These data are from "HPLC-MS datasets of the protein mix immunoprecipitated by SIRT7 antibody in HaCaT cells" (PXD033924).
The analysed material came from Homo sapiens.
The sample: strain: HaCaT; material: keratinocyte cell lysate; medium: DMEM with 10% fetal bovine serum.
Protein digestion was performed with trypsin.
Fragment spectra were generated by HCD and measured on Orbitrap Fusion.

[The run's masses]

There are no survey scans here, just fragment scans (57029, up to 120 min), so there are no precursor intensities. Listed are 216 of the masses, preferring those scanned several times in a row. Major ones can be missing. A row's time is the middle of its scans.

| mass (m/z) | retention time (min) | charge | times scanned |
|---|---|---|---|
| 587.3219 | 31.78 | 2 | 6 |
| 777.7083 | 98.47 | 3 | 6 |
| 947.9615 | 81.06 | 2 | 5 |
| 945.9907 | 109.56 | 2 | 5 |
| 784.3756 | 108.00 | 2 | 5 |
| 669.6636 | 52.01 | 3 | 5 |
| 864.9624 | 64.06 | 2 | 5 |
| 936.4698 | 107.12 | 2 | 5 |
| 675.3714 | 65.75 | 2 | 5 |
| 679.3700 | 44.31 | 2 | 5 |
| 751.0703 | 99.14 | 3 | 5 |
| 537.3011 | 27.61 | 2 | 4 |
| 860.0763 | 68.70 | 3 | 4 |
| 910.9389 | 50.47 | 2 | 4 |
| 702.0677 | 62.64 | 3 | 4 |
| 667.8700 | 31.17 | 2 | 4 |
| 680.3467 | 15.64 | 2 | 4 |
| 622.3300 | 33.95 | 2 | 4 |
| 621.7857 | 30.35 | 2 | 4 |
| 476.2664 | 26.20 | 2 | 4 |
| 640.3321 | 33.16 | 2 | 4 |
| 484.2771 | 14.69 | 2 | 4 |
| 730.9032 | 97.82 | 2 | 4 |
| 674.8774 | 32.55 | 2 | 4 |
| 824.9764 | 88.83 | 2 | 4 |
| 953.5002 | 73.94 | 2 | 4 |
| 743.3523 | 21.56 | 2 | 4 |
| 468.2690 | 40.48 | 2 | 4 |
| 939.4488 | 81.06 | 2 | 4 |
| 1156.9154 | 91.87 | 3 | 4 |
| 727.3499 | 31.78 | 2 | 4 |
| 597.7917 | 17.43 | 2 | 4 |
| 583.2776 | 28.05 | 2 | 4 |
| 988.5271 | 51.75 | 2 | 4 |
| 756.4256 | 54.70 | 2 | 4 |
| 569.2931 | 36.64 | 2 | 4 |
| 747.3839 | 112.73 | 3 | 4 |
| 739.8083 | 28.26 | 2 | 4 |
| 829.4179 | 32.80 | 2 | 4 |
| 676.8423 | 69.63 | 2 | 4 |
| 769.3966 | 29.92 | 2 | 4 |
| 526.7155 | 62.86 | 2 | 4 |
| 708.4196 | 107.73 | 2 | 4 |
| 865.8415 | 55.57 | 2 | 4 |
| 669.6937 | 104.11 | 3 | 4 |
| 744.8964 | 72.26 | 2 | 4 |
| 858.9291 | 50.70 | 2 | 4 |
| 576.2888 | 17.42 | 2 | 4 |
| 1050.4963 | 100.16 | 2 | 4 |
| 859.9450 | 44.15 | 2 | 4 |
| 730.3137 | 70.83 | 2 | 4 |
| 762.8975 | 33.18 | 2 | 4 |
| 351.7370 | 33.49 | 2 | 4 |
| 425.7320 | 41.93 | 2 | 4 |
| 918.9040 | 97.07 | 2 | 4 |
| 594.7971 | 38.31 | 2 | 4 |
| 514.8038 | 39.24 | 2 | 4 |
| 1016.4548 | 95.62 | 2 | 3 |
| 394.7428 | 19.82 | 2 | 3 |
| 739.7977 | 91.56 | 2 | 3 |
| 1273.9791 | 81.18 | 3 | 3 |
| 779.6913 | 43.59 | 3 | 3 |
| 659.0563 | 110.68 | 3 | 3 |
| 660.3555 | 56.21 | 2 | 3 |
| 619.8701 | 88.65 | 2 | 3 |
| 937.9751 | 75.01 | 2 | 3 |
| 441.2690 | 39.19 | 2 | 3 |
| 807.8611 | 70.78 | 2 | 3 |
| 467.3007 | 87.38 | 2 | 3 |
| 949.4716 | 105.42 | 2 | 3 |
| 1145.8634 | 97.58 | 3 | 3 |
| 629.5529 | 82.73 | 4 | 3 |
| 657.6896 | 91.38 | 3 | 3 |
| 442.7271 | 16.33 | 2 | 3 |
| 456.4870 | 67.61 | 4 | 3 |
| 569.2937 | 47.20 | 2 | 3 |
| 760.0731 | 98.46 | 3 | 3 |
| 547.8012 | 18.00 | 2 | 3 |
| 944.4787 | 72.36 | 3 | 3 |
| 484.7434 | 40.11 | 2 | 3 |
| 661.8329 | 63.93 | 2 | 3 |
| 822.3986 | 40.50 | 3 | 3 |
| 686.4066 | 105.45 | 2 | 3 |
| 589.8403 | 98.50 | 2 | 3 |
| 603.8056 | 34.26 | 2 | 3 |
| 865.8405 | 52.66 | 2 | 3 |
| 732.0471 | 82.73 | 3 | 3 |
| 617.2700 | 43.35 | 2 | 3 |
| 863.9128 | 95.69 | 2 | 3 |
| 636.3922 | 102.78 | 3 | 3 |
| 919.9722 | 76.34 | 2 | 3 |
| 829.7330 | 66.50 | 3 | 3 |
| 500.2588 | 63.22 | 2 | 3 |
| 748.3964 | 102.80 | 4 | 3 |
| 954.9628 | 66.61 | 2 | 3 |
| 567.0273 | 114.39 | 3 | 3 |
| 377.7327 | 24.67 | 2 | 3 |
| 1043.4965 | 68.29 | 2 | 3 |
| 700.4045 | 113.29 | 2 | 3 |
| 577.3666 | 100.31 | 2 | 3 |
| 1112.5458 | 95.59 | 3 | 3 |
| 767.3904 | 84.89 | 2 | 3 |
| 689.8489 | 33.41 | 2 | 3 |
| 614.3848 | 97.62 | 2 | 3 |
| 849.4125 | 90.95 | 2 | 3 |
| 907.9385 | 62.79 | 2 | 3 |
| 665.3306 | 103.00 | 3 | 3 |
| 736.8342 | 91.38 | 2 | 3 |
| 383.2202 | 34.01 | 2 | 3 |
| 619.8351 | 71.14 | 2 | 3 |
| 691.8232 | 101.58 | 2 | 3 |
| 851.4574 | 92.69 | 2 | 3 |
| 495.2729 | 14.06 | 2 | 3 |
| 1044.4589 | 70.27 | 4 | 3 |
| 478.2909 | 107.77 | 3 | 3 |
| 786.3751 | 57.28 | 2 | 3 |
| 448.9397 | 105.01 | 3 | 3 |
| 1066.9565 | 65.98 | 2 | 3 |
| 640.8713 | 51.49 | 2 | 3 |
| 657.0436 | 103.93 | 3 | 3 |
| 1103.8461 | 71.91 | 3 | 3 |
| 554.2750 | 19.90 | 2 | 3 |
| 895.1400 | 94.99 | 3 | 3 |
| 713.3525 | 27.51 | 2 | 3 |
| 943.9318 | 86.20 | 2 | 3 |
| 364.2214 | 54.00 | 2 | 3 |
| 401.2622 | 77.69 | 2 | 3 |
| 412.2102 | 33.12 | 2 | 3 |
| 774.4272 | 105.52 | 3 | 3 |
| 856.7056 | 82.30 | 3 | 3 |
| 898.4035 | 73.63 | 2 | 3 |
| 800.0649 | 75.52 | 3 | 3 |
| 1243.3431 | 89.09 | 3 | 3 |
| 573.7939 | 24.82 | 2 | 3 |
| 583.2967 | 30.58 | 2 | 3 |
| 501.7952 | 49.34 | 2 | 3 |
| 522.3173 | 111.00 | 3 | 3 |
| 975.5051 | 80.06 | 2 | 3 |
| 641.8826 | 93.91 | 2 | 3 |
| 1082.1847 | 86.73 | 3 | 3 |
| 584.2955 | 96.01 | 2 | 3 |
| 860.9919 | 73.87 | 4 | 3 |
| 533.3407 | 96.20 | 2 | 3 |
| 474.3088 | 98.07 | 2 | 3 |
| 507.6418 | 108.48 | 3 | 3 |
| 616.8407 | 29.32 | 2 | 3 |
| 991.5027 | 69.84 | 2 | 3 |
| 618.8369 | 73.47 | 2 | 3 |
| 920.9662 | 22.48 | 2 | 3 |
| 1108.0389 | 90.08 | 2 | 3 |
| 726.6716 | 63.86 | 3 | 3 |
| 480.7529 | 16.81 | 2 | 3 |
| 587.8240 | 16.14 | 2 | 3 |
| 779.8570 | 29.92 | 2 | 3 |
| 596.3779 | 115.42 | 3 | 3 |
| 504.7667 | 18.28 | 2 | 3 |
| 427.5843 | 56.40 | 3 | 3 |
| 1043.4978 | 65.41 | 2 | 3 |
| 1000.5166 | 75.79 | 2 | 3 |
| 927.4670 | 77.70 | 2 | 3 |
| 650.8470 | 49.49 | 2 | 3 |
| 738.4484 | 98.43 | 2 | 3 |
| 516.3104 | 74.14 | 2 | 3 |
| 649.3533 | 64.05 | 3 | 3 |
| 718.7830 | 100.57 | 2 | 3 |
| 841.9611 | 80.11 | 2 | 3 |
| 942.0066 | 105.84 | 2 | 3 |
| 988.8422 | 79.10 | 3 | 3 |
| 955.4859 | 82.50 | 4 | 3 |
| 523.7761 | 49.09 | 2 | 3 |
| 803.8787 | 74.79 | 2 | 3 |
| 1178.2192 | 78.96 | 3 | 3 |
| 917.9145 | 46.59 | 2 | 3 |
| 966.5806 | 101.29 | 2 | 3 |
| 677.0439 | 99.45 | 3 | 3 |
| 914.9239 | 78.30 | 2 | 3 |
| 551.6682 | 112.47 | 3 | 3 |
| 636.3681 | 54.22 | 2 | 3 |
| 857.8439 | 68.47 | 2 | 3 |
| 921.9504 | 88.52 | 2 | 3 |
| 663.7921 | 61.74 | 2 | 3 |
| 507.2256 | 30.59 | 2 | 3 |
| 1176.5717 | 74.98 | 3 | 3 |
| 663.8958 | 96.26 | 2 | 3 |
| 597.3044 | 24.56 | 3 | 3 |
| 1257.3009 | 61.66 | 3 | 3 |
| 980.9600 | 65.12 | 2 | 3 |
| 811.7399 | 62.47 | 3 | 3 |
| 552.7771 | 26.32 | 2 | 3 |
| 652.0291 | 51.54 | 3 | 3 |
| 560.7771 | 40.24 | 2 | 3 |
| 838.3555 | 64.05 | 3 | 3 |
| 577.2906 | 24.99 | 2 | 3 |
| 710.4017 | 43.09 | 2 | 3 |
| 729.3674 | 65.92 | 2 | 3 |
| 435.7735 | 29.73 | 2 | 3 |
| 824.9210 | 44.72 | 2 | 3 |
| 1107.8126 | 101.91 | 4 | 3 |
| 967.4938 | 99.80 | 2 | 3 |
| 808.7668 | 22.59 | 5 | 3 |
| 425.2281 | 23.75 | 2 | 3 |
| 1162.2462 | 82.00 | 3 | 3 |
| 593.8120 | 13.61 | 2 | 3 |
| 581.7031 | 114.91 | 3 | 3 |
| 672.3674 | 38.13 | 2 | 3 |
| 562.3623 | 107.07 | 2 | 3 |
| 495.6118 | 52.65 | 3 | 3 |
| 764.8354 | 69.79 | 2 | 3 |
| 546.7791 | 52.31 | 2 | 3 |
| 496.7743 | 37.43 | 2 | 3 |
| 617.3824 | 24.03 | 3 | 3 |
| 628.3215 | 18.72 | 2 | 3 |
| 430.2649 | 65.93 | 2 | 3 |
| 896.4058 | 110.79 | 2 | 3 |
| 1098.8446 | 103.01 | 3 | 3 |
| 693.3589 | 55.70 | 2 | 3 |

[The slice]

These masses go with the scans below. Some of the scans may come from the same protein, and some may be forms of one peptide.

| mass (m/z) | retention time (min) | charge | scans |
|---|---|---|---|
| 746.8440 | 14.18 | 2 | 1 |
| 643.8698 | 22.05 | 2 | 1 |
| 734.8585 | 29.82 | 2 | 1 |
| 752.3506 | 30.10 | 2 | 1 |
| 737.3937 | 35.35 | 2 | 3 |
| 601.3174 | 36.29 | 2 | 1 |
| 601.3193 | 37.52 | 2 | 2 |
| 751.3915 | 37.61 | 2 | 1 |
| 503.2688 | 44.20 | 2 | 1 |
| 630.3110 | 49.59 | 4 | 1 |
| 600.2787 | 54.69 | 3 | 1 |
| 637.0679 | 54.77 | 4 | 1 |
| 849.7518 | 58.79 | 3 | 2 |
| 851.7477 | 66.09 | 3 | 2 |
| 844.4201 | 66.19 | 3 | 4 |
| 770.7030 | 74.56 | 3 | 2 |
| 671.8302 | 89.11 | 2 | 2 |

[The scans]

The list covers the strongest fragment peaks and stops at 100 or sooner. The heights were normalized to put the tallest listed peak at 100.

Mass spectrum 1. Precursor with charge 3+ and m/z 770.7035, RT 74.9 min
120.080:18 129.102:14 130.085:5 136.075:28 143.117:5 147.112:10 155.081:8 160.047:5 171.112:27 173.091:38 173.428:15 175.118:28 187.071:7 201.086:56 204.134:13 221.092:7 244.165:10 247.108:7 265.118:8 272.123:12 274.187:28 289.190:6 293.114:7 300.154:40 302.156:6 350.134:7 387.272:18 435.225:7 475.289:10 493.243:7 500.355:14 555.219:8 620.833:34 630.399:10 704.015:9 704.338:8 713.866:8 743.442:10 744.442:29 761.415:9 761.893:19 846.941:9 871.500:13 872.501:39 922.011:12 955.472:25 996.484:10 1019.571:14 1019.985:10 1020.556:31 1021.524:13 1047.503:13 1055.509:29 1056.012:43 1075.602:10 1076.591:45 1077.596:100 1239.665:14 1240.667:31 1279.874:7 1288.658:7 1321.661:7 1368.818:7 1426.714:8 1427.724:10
Likeliest peptide: AEAESMYQIKYEELQSLAGK with a sodium ion in place of a proton (+21.982 Da) (unlocalised) (prob. 40%); something unlisted (prob. 60%)
Annotation: 147.11: y1 | 204.13: y2 | 475.29: y5 | 996.48: y9 | 955.47: y16^2 | 1019.99: y17^2 | 1055.51: y18^2 | 201.09: b2 | 272.12: b3 | 129.10: y1-H2O | 130.09: y1-NH3 | 173.09: a2 | 136.08: imm(Y) | 1056.01: y18^2+i

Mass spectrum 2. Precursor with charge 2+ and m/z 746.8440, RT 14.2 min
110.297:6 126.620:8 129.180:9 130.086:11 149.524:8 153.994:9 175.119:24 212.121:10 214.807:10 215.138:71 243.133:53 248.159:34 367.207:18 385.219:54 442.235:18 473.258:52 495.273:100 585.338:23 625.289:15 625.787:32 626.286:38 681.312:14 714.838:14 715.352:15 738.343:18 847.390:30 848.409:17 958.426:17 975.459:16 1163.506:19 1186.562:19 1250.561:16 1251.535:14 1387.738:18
Likeliest peptide: LESGMQN(+0.98)M(+15.99)SIHTK (prob. 98%)
Annotation: 248.16: y2 | 385.22: y3 | 585.34: y5 | 847.39: y7 | 975.46: y8 | 1163.51: y10 | 1250.56: y11 | 625.79: y11^2 | 243.13: b2 | 130.09: y1-NH3 | 367.21: y3-H2O | 715.35: y6-NH3 | 958.43: y8-NH3 | 215.14: a2 | 714.84: parent-CH4SO^2 | 738.34: parent-NH3^2 | 626.29: y11^2+i

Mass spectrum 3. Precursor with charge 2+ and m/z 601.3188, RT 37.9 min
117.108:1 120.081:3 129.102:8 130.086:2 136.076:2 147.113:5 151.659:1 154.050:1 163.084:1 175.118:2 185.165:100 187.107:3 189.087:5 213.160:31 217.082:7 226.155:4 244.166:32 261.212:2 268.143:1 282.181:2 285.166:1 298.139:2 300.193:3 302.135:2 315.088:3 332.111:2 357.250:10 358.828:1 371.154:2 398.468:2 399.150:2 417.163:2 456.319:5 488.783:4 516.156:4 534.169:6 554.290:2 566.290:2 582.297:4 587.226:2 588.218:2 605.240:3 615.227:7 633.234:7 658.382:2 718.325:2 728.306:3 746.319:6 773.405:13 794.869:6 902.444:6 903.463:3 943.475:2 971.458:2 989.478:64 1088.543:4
Likeliest peptide: LVSES(+27.99)SDVLPK (prob. 80%); LVSESS(+27.99)DVLPK (prob. 10%)
Same sequence; the site is what is uncertain.
Annotation (best match): 147.11: y1 | 244.17: y2 | 357.25: y3 | 456.32: y4 | 658.38: y6 | 773.41: y7 | 902.44: y8 | 989.48: y9 | 1088.54: y10 | 213.16: b2 | 300.19: b3 | 746.32: b7 | 129.10: y1-H2O | 130.09: y1-NH3 | 226.16: y2-H2O | 971.46: y9-H2O | 282.18: b3-H2O | 728.31: b7-H2O | 185.17: a2 | 718.33: a7 | 187.11: int(VS) | 189.09: int(SE-CO) | 217.08: int(SE) | 302.14: int(SDV) | 332.11: int(SES(+27.99)) | 417.16: int(S(+27.99)SDV)

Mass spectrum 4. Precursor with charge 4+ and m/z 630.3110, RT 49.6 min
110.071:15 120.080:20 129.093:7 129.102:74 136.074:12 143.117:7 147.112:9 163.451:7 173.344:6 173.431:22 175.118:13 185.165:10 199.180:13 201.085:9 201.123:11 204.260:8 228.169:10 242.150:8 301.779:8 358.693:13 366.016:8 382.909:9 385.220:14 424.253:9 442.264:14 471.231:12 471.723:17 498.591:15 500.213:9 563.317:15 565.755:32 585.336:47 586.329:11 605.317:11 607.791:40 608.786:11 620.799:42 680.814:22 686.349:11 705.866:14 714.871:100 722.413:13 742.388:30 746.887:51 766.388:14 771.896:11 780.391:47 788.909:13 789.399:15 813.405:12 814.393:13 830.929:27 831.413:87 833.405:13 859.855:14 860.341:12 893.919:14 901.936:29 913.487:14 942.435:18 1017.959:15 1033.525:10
Likeliest peptide: KLLEGEESRLESGMQN(+0.98)MSIHTK (prob. 90%)
Annotation: 147.11: y1 | 385.22: y3 | 585.34: y5 | 358.69: y6^2 | 831.41: y7 | 1017.96: y18^2 | 686.35: b12^2 | 714.87: b13^2 | 780.39: b14^2 | 901.94: b16^2 | 129.10: y1-H2O | 813.41: y7-H2O | 942.44: y8-NH3 | 471.23: y8-H2O^2 | 471.72: y8-NH3^2 | 565.76: y10-NH3^2 | 608.79: y11-H2O^2 | 705.87: b13-H2O^2 | 201.12: int(SI) | 110.07: imm(H)

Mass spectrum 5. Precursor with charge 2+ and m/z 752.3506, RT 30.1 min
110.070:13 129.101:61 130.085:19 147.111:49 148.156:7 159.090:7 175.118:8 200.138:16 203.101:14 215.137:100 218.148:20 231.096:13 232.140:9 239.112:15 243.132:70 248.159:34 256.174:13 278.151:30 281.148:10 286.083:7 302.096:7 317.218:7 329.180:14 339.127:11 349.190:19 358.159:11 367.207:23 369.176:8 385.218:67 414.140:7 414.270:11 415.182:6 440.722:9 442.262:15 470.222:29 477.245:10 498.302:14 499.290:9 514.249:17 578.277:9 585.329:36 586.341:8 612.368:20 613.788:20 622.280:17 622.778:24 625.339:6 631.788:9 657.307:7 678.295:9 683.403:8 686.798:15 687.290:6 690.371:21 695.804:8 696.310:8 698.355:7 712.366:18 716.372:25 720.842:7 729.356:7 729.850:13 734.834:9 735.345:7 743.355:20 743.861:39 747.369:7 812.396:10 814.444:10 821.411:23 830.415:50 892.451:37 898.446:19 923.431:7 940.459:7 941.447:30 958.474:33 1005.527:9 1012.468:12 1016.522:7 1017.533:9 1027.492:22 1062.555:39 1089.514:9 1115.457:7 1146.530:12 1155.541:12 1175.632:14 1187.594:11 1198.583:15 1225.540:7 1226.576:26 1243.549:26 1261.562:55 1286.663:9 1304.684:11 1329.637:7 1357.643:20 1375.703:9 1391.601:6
Against scan 2, this peptide measures about 11.01 Da heavier. The peaks in common include scan 2's b2, y2, y3 and y5. Moved by the same mass: scan 2's y11 to 1261.56.
Likeliest peptide: LES(+27.99)GMQNMSIHTK (prob. 90%)
Annotation: 147.11: y1 | 248.16: y2 | 385.22: y3 | 498.30: y4 | 585.33: y5 | 716.37: y6 | 830.42: y7 | 958.47: y8 | 1089.51: y9 | 1146.53: y10 | 1261.56: y11 | 695.80: y12^2 | 243.13: b2 | 358.16: b3 | 415.18: b4 | 129.10: y1-H2O | 130.09: y1-NH3 | 367.21: y3-H2O | 940.46: y8-H2O | 941.45: y8-NH3 | 1243.55: y11-H2O | 622.28: y11-H2O^2 | 686.80: y12-H2O^2 | 687.29: y12-NH3^2 | 215.14: a2 | 239.11: int(HT) | 302.10: int(ES(+27.99)G) | 110.07: imm(H) | 622.78: y11-H2O^2+i | 696.31: y12^2+i

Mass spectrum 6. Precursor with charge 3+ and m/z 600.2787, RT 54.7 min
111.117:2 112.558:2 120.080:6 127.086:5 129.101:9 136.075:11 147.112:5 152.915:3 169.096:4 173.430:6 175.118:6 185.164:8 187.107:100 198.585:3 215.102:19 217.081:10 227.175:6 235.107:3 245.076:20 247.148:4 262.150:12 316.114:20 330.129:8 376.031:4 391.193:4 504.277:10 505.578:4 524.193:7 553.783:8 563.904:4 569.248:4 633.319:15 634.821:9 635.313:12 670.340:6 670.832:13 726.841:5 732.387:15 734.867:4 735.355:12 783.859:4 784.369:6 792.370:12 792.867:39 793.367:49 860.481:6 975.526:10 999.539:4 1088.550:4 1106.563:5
Likeliest peptide: DVDEAYMN(+0.98)KVELESR (prob. 99%)
Annotation: 175.12: y1 | 262.15: y2 | 391.19: y3 | 504.28: y4 | 633.32: y5 | 732.39: y6 | 860.48: y7 | 975.53: y8 | 1106.56: y9 | 553.78: y9^2 | 635.31: y10^2 | 670.83: y11^2 | 735.36: y12^2 | 792.87: y13^2 | 215.10: b2 | 330.13: b3 | 1088.55: y9-H2O | 726.84: y12-NH3^2 | 783.86: y13-H2O^2 | 187.11: a2 | 217.08: int(ES) | 235.11: int(AY) | 245.08: int(DE) | 316.11: int(DEA) | 136.08: imm(Y) | 793.37: y13^2+i

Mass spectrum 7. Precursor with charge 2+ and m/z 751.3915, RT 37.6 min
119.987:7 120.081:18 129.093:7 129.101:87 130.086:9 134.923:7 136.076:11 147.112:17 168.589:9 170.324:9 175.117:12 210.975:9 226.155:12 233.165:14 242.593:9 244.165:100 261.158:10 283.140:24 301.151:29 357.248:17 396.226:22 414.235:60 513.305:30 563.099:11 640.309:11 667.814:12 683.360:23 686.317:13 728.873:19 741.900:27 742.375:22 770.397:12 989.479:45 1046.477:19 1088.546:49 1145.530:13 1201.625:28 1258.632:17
Likeliest peptide: DGKLVS(+27.99)ESSDVLPK (prob. 30%); DGKLVSES(+27.99)SDVLPK (prob. 30%); DGKLVSESS(+27.99)DVLPK (prob. 30%)
Same sequence; the site is what is uncertain.
Annotation (best match): 147.11: y1 | 244.17: y2 | 357.25: y3 | 989.48: y9 | 1088.55: y10 | 1201.63: y11 | 301.15: b3 | 414.24: b4 | 513.31: b5 | 1046.48: b10 | 1145.53: b11 | 1258.63: b12 | 129.10: y1-H2O | 130.09: y1-NH3 | 226.16: y2-H2O | 283.14: b3-H2O | 396.23: b4-H2O | 742.38: parent-H2O^2

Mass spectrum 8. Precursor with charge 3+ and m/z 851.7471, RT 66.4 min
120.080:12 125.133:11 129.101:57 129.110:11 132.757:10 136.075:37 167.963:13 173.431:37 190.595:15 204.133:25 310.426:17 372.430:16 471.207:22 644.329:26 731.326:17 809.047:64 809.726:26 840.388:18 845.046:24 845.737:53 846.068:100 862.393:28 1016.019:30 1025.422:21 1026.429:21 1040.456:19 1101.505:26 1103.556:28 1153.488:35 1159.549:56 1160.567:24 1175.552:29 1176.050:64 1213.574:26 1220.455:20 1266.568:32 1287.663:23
Likeliest peptide: SRAEAESMYQIKYEELQSLAGK with a sodium ion in place of a proton (+21.982 Da); the site is not settled (prob. 40%); something unlisted (prob. 60%)
Annotation: 204.13: y2 | 1159.55: y10 | 1287.66: y11 | 644.33: y11^2 | 731.33: b7 | 1025.42: b9 | 1153.49: b10 | 1266.57: b11 | 1175.55: b20^2 | 129.10: y1-H2O | 845.74: parent-H2O^3 | 846.07: parent-NH3^3 | 136.08: imm(Y) | 1026.43: b9+i | 1176.05: b20^2+i

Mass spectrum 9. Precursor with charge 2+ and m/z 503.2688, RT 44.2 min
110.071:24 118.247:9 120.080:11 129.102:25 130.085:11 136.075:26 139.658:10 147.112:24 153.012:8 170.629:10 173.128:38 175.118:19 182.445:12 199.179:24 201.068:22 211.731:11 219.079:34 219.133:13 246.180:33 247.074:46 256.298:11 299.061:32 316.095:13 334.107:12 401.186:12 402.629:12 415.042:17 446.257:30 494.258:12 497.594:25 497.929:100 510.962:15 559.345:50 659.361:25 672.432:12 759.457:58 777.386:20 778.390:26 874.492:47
Likeliest peptide: MDSIIAEVK (prob. 99%)
Annotation: 147.11: y1 | 246.18: y2 | 446.26: y4 | 559.35: y5 | 672.43: y6 | 759.46: y7 | 874.49: y8 | 247.07: b2 | 334.11: b3 | 129.10: y1-H2O | 130.09: y1-NH3 | 316.10: b3-H2O | 219.08: a2 | 494.26: parent-H2O^2

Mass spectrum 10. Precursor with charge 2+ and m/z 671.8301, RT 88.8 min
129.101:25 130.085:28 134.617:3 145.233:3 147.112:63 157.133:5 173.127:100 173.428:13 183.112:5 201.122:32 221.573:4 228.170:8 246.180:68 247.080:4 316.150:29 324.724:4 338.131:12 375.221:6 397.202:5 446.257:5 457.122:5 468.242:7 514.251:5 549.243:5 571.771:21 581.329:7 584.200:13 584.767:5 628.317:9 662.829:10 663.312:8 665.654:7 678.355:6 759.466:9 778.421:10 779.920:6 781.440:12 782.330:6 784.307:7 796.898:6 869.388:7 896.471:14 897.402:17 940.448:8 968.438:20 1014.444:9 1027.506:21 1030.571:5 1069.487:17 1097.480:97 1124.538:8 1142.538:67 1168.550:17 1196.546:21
Compared with scan 9, the neutral mass is about 337.12 Da heavier. The peaks in common include scan 9's y1, y2, y4 and y7. Moved by the same mass: that scan's b2 to 584.20 (b5 here), y5 to 896.47 (y8 here).
Likeliest peptide: SLDMDSIIAEVK with a sodium ion in place of a proton (+21.982 Da) (unlocalised) (prob. 90%)
Annotation: 147.11: y1 | 246.18: y2 | 375.22: y3 | 446.26: y4 | 759.47: y7 | 896.47: y8 | 1027.51: y9 | 514.25: y9^2 | 1142.54: y10 | 571.77: y10^2 | 628.32: y11^2 | 201.12: b2 | 316.15: b3 | 584.20: b5 | 784.31: b7 | 897.40: b8 | 968.44: b9 | 1097.48: b10 | 1196.55: b11 | 129.10: y1-H2O | 130.09: y1-NH3 | 228.17: y2-H2O | 1124.54: y10-H2O | 183.11: b2-H2O | 173.13: a2 | 1069.49: a10 | 1168.55: a11 | 662.83: parent-H2O^2 | 663.31: parent-NH3^2 | 338.13: int(D(+21.98)SI)

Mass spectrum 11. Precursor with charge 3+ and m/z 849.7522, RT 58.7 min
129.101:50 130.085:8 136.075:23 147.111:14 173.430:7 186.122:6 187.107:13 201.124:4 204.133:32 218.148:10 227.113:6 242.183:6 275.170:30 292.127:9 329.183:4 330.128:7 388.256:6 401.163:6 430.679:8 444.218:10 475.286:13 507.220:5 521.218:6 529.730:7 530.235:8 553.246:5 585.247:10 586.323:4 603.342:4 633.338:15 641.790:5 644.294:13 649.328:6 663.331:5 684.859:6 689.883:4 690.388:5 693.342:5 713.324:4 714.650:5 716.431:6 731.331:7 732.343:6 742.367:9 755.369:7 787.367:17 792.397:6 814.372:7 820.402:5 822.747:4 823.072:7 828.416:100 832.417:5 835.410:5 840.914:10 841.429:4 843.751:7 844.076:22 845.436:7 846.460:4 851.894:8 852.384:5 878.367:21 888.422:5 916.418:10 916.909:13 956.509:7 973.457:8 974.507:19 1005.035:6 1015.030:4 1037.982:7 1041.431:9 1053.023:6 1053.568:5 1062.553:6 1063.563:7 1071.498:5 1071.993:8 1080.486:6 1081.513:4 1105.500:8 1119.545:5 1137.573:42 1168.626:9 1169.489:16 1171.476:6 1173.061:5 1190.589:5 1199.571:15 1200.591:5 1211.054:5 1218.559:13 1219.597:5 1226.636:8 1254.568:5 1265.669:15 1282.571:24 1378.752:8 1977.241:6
Likeliest peptide: SRAEAESM(+15.99)YQIKYEELQSLAGK (prob. 99%)
Annotation: 147.11: y1 | 204.13: y2 | 275.17: y3 | 388.26: y4 | 475.29: y5 | 603.34: y6 | 716.43: y7 | 974.51: y9 | 1137.57: y10 | 1265.67: y11 | 633.34: y11^2 | 1378.75: y12 | 689.88: y12^2 | 444.22: b4 | 644.29: b6 | 731.33: b7 | 878.37: b8 | 1041.43: b9 | 521.22: b9^2 | 1169.49: b10 | 585.25: b10^2 | 1282.57: b11 | 641.79: b11^2 | 787.37: b13^2 | 851.89: b14^2 | 916.42: b15^2 | 1080.49: b18^2 | 129.10: y1-H2O | 130.09: y1-NH3 | 186.12: y2-H2O | 187.11: y2-NH3 | 586.32: y6-NH3 | 956.51: y9-H2O | 227.11: b2-NH3 | 713.32: b7-H2O | 814.37: b8-CH4SO | 430.68: b8-H2O^2 | 1071.50: b18-H2O^2 | 1071.99: b18-NH3^2 | 1254.57: a11 | 828.42: parent-CH4SO^3 | 843.75: parent-H2O^3 | 844.08: parent-NH3^3 | 201.12: int(SL) | 242.18: int(IK) | 292.13: int(YQ) | 329.18: int(LQS) | 330.13: int(EAE) | 401.16: int(AEAE) | 136.08: imm(Y) | 690.39: y12^2+i

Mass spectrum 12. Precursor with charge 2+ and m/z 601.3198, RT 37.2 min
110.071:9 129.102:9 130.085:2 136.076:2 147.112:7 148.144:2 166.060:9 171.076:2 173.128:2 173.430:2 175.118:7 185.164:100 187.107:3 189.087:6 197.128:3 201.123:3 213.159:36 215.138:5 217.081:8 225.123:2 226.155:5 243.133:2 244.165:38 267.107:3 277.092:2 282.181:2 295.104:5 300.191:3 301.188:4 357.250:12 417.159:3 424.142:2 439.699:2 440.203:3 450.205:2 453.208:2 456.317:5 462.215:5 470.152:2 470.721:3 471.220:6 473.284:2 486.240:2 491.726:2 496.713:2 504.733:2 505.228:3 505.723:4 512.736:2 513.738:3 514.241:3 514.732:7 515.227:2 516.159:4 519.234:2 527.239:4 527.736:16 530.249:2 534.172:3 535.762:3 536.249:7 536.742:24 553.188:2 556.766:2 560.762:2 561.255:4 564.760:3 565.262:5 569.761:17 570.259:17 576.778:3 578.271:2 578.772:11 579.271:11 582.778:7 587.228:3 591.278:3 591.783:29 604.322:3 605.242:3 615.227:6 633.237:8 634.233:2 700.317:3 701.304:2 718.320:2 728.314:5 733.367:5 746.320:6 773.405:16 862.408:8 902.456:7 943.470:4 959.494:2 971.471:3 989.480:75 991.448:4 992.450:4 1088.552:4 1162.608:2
Likeliest peptide: LVSES(+27.99)SDVLPK (prob. 45%); LVSESS(+27.99)DVLPK (prob. 45%)
Same sequence; the site is what is uncertain.
Annotation (best match): 147.11: y1 | 244.17: y2 | 357.25: y3 | 456.32: y4 | 773.41: y7 | 989.48: y9 | 1088.55: y10 | 213.16: b2 | 300.19: b3 | 746.32: b7 | 129.10: y1-H2O | 130.09: y1-NH3 | 226.16: y2-H2O | 971.47: y9-H2O | 486.24: y9-H2O^2 | 282.18: b3-H2O | 728.31: b7-H2O | 185.16: a2 | 718.32: a7 | 187.11: int(VS) | 189.09: int(SE-CO) | 217.08: int(SE) | 417.16: int(S(+27.99)SDV)

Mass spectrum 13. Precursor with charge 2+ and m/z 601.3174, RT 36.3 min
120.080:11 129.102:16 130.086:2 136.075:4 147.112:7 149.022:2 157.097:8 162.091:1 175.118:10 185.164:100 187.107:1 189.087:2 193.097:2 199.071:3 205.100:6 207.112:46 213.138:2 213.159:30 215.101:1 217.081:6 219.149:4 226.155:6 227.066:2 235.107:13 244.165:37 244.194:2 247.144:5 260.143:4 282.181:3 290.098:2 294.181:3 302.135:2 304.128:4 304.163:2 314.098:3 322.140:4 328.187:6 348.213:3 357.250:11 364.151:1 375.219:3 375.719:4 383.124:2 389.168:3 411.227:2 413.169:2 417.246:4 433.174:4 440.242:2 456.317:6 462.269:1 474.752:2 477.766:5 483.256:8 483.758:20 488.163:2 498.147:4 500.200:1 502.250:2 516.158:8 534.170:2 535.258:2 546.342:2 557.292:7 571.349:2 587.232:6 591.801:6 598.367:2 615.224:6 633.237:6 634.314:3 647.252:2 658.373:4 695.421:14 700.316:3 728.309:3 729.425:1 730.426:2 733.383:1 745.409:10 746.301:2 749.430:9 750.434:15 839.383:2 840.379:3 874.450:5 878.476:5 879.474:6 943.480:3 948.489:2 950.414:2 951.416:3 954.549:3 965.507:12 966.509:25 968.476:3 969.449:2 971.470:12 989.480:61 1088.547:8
Likeliest peptide: LVS(+27.99)ESSDVLPK (prob. 90%)
Annotation: 147.11: y1 | 244.17: y2 | 357.25: y3 | 456.32: y4 | 571.35: y5 | 658.37: y6 | 745.41: y7 | 874.45: y8 | 989.48: y9 | 1088.55: y10 | 213.16: b2 | 328.19: b3 | 129.10: y1-H2O | 130.09: y1-NH3 | 226.16: y2-H2O | 971.47: y9-H2O | 728.31: b7-H2O | 185.16: a2 | 187.11: int(VS(+27.99)-CO) | 189.09: int(ES-CO) | 199.07: int(ES-H2O) | 215.10: int(VS(+27.99)) | 217.08: int(ES) | 290.10: int(SSD) | 302.14: int(SDV) | 389.17: int(SSDV)

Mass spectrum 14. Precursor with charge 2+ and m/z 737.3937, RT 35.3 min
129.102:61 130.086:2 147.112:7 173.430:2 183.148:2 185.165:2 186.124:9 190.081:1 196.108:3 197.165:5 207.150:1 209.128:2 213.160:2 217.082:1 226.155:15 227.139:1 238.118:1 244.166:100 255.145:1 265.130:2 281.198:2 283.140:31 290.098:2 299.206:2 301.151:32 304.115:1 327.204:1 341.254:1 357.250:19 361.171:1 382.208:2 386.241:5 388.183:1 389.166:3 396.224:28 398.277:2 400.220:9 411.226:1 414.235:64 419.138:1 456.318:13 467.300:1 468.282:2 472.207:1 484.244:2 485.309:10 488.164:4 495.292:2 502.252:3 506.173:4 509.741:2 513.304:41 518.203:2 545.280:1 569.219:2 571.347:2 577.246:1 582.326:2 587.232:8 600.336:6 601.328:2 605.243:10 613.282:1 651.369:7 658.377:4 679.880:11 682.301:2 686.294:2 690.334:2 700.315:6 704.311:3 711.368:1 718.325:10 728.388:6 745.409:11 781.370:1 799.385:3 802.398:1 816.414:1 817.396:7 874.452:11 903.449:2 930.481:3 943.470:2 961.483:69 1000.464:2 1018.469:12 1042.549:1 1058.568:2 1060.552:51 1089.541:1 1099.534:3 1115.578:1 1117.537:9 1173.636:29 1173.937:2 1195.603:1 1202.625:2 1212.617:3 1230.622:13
Compared with scan 13, the neutral mass is about 272.15 Da heavier. The peaks in common include that scan's y1, y2, y3, y4, y5, y6, y7 and y8. Shifted by that mass: scan 13's b3 to 600.34 (b6 here).
Likeliest peptide: DGKLVSESSDVLPK (prob. 99%)
Annotation: 147.11: y1 | 244.17: y2 | 357.25: y3 | 456.32: y4 | 571.35: y5 | 658.38: y6 | 745.41: y7 | 874.45: y8 | 961.48: y9 | 1060.55: y10 | 1173.64: y11 | 651.37: y12^2 | 679.88: y13^2 | 301.15: b3 | 414.24: b4 | 513.30: b5 | 600.34: b6 | 816.41: b8 | 903.45: b9 | 1018.47: b10 | 509.74: b10^2 | 1117.54: b11 | 1230.62: b12 | 129.10: y1-H2O | 130.09: y1-NH3 | 226.16: y2-H2O | 227.14: y2-NH3 | 943.47: y9-H2O | 1042.55: y10-H2O | 283.14: b3-H2O | 396.22: b4-H2O | 495.29: b5-H2O | 582.33: b6-H2O | 711.37: b7-H2O | 799.39: b8-NH3 | 1000.46: b10-H2O | 1099.53: b11-H2O | 1212.62: b12-H2O | 386.24: a4 | 485.31: a5 | 1089.54: a11 | 1202.63: a12 | 728.39: parent-H2O^2 | 185.17: int(LV-CO) | 186.12: int(GK) | 213.16: int(LV) | 217.08: int(SE) | 290.10: int(SSD) | 299.21: int(GKL) | 304.12: int(SES) | 341.25: int(KLV) | 389.17: int(SSDV) | 398.28: int(GKLV) | 419.14: int(ESSD)

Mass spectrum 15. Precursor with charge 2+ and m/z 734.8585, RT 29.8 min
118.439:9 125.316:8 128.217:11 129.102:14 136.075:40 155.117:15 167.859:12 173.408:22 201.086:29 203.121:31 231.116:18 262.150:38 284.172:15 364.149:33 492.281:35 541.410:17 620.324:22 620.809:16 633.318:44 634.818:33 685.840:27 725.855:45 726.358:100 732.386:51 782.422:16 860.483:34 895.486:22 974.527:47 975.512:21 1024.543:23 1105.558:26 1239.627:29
Against scan 6, the neutral mass is about 330.11 Da lighter. Shared peaks include scan 6's y2, y5, y6 and y7.
Likeliest peptide: EAYMNKVELESR (prob. 99%)
Annotation: 262.15: y2 | 633.32: y5 | 732.39: y6 | 860.48: y7 | 974.53: y8 | 1105.56: y9 | 634.82: y10^2 | 201.09: b2 | 364.15: b3 | 725.86: parent-H2O^2 | 136.08: imm(Y)

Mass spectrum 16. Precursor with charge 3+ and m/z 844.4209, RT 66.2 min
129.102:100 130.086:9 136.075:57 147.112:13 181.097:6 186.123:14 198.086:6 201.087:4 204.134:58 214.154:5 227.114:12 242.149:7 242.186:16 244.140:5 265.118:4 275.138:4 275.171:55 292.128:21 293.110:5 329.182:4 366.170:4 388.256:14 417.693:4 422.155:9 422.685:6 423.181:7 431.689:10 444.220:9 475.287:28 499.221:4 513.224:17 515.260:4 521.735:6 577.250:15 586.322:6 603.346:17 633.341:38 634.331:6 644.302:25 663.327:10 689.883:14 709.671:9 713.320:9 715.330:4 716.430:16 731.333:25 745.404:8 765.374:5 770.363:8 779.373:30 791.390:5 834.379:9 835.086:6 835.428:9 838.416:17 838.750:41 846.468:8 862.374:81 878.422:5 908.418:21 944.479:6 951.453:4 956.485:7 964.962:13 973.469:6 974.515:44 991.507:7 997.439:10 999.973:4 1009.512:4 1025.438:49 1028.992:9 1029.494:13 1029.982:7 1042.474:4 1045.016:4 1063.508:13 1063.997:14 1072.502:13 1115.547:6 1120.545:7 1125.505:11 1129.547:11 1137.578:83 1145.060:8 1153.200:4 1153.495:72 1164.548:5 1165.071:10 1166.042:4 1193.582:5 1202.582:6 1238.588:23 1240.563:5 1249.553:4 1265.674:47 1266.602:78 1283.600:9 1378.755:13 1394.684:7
Relative to scan 11, the neutral mass is about 15.99 Da lighter. The peaks in common include scan 11's y6, y7, y9, y10, y11, y11^2, y12 and y12^2. Shifted by that mass, divided by the ion's charge: that scan's b8 to 862.37, b9 to 1025.44, b9^2 to 513.22, b10 to 1153.50, b10^2 to 577.25.
Likeliest peptide: SRAEAESMYQIKYEELQSLAGK (prob. 99%)
Annotation: 147.11: y1 | 204.13: y2 | 275.17: y3 | 388.26: y4 | 475.29: y5 | 603.35: y6 | 716.43: y7 | 974.52: y9 | 1137.58: y10 | 1265.67: y11 | 633.34: y11^2 | 1378.76: y12 | 689.88: y12^2 | 944.48: y16^2 | 244.14: b2 | 444.22: b4 | 515.26: b5 | 644.30: b6 | 731.33: b7 | 366.17: b7^2 | 862.37: b8 | 431.69: b8^2 | 1025.44: b9 | 513.22: b9^2 | 1153.50: b10 | 577.25: b10^2 | 1394.68: b12 | 779.37: b13^2 | 908.42: b15^2 | 964.96: b16^2 | 1028.99: b17^2 | 1072.50: b18^2 | 129.10: y1-H2O | 130.09: y1-NH3 | 186.12: y2-H2O | 586.32: y6-NH3 | 1120.55: y10-NH3 | 745.40: y13-NH3^2 | 227.11: b2-NH3 | 713.32: b7-H2O | 422.69: b8-H2O^2 | 423.18: b8-NH3^2 | 1249.55: b11-NH3 | 770.36: b13-H2O^2 | 1063.51: b18-H2O^2 | 1064.00: b18-NH3^2 | 834.38: a8 | 997.44: a9 | 1125.51: a10 | 838.42: parent-H2O^3 | 838.75: parent-NH3^3 | 201.09: int(AE) | 214.15: int(QI-CO) | 242.15: int(QI) | 242.19: int(IK) | 292.13: int(YQ) | 329.18: int(LQS) | 422.16: int(YEE) | 136.08: imm(Y) | 1029.49: b17^2+i

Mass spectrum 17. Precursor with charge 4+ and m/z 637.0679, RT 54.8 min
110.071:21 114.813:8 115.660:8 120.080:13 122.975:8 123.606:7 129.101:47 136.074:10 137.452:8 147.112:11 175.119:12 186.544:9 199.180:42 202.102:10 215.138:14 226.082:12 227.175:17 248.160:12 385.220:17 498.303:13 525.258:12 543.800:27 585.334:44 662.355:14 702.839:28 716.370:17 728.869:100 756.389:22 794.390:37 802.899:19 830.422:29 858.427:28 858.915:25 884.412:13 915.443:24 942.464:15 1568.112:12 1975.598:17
Likeliest peptide: KLLEGEESRLES(+27.99)GMQNMSIHTK (prob. 15%); KLLEGEES(+27.99)RLESGMQNMSIHTK (prob. 15%); something unlisted (prob. 70%)
Same sequence; the site is what is uncertain.
Annotation (best match): 147.11: y1 | 248.16: y2 | 385.22: y3 | 498.30: y4 | 585.33: y5 | 716.37: y6 | 830.42: y7 | 728.87: b13^2 | 794.39: b14^2 | 858.43: b15^2 | 915.44: b16^2 | 129.10: y1-H2O | 199.18: int(LL-CO) | 227.18: int(LL) | 110.07: imm(H)

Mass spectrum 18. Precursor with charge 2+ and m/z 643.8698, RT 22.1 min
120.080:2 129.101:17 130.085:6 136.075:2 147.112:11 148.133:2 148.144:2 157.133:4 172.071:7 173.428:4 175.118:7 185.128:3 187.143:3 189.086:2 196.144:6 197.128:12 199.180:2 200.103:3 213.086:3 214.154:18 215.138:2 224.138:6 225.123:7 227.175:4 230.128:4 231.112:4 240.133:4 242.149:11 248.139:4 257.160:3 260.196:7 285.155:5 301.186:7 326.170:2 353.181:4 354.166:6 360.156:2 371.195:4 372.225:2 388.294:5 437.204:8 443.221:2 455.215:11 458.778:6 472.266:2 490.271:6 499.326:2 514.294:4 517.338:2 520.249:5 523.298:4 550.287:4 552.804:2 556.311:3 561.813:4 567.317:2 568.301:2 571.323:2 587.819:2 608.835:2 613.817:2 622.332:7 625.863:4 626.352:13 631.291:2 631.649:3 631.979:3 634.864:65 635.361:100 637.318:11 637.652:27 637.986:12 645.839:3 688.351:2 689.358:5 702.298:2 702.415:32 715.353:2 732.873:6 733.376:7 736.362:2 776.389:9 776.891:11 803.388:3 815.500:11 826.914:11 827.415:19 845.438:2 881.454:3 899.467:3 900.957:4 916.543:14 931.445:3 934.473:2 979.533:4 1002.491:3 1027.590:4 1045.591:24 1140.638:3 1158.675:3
Likeliest peptide: QLETLGQEKLK (prob. 99%)
Annotation: 147.11: y1 | 260.20: y2 | 388.29: y3 | 517.34: y4 | 702.42: y6 | 815.50: y7 | 916.54: y8 | 458.78: y8^2 | 1045.59: y9 | 523.30: y9^2 | 1158.68: y10 | 242.15: b2 | 371.20: b3 | 1140.64: b10 | 129.10: y1-H2O | 130.09: y1-NH3 | 499.33: y4-H2O | 1027.59: y9-H2O | 514.29: y9-H2O^2 | 571.32: y10-NH3^2 | 224.14: b2-H2O | 225.12: b2-NH3 | 353.18: b3-H2O | 354.17: b3-NH3 | 455.22: b4-NH3 | 567.32: b5-H2O | 568.30: b5-NH3 | 561.81: b10-H2O^2 | 214.15: a2 | 634.86: parent-H2O^2 | 635.36: parent-NH3^2 | 187.14: int(TL-CO) | 197.13: int(TL-H2O) | 215.14: int(TL)
Likely also present: GNIAQMYHAPGK, charge 2, m/z 643.82; its peaks: 172.07: b2 | 285.16: b3 | 301.19: y3 | 372.23: y4 | 803.39: y7 | 931.45: y8 | 1002.49: y9

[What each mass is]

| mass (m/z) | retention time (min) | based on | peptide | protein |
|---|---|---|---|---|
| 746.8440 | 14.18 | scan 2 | LESGMQN(+0.98)M(+15.99)SIHTK | KRT8 (or a close relative) |
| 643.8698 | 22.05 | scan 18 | QLETLGQEKLK | KRT8 (or a close relative) |
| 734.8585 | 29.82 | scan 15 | EAYMNKVELESR | KRT8 (or a close relative) |
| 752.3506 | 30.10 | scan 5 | LES(+27.99)GMQNMSIHTK | KRT8 (or a close relative) |
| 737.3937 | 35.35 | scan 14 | DGKLVSESSDVLPK | KRT8 (or a close relative) |
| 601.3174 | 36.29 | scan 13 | LVS(+27.99)ESSDVLPK | KRT8 (or a close relative) |
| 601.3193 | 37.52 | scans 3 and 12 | LVSES(+27.99)SDVLPK (site uncertain) | KRT8 (or a close relative) |
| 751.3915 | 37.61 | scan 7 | DGKLVS(+27.99)ESSDVLPK (site uncertain) | KRT8 (or a close relative) |
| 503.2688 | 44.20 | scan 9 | MDSIIAEVK | KRT8 (or a close relative) |
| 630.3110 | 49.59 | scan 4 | KLLEGEESRLESGMQN(+0.98)MSIHTK | KRT8 (or a close relative) |
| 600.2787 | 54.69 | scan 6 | DVDEAYMN(+0.98)KVELESR | KRT8 (or a close relative) |
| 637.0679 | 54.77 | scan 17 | KLLEGEESRLES(+27.99)GMQNMSIHTK (only a guess) | KRT8 (or a close relative), if the peptide is right |
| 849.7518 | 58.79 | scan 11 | SRAEAESM(+15.99)YQIKYEELQSLAGK | KRT8 (or a close relative) |
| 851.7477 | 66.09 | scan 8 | SRAEAESMYQIKYEELQSLAGK plus a sodium ion in place of a proton (+21.982 Da), site not determined (only a guess) | KRT8 (or a close relative), if the peptide is right |
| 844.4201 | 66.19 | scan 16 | SRAEAESMYQIKYEELQSLAGK | KRT8 (or a close relative) |
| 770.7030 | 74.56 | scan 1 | AEAESMYQIKYEELQSLAGK + a sodium ion in place of a proton (+21.982 Da) (site open) (only a guess) | KRT8 (or a close relative), if the peptide is right |
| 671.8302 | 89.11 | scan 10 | SLDMDSIIAEVK with a sodium ion in place of a proton (+21.982 Da) (unlocalised) | KRT8 (or a close relative) |

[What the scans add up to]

- Scans 2, 3, 4, 5, 6, 7, 9, 10, 11, 12, 13, 14, 15, 16 and 18: 10 peptides of Keratin, type II cytoskeletal 8 (KRT8, P05787). These scans cover residues 150-160, 199-213, 253-264, 274-295, 393-414 and 470-483 of its 483 residues. Scans 1, 8 and 17 may belong here too.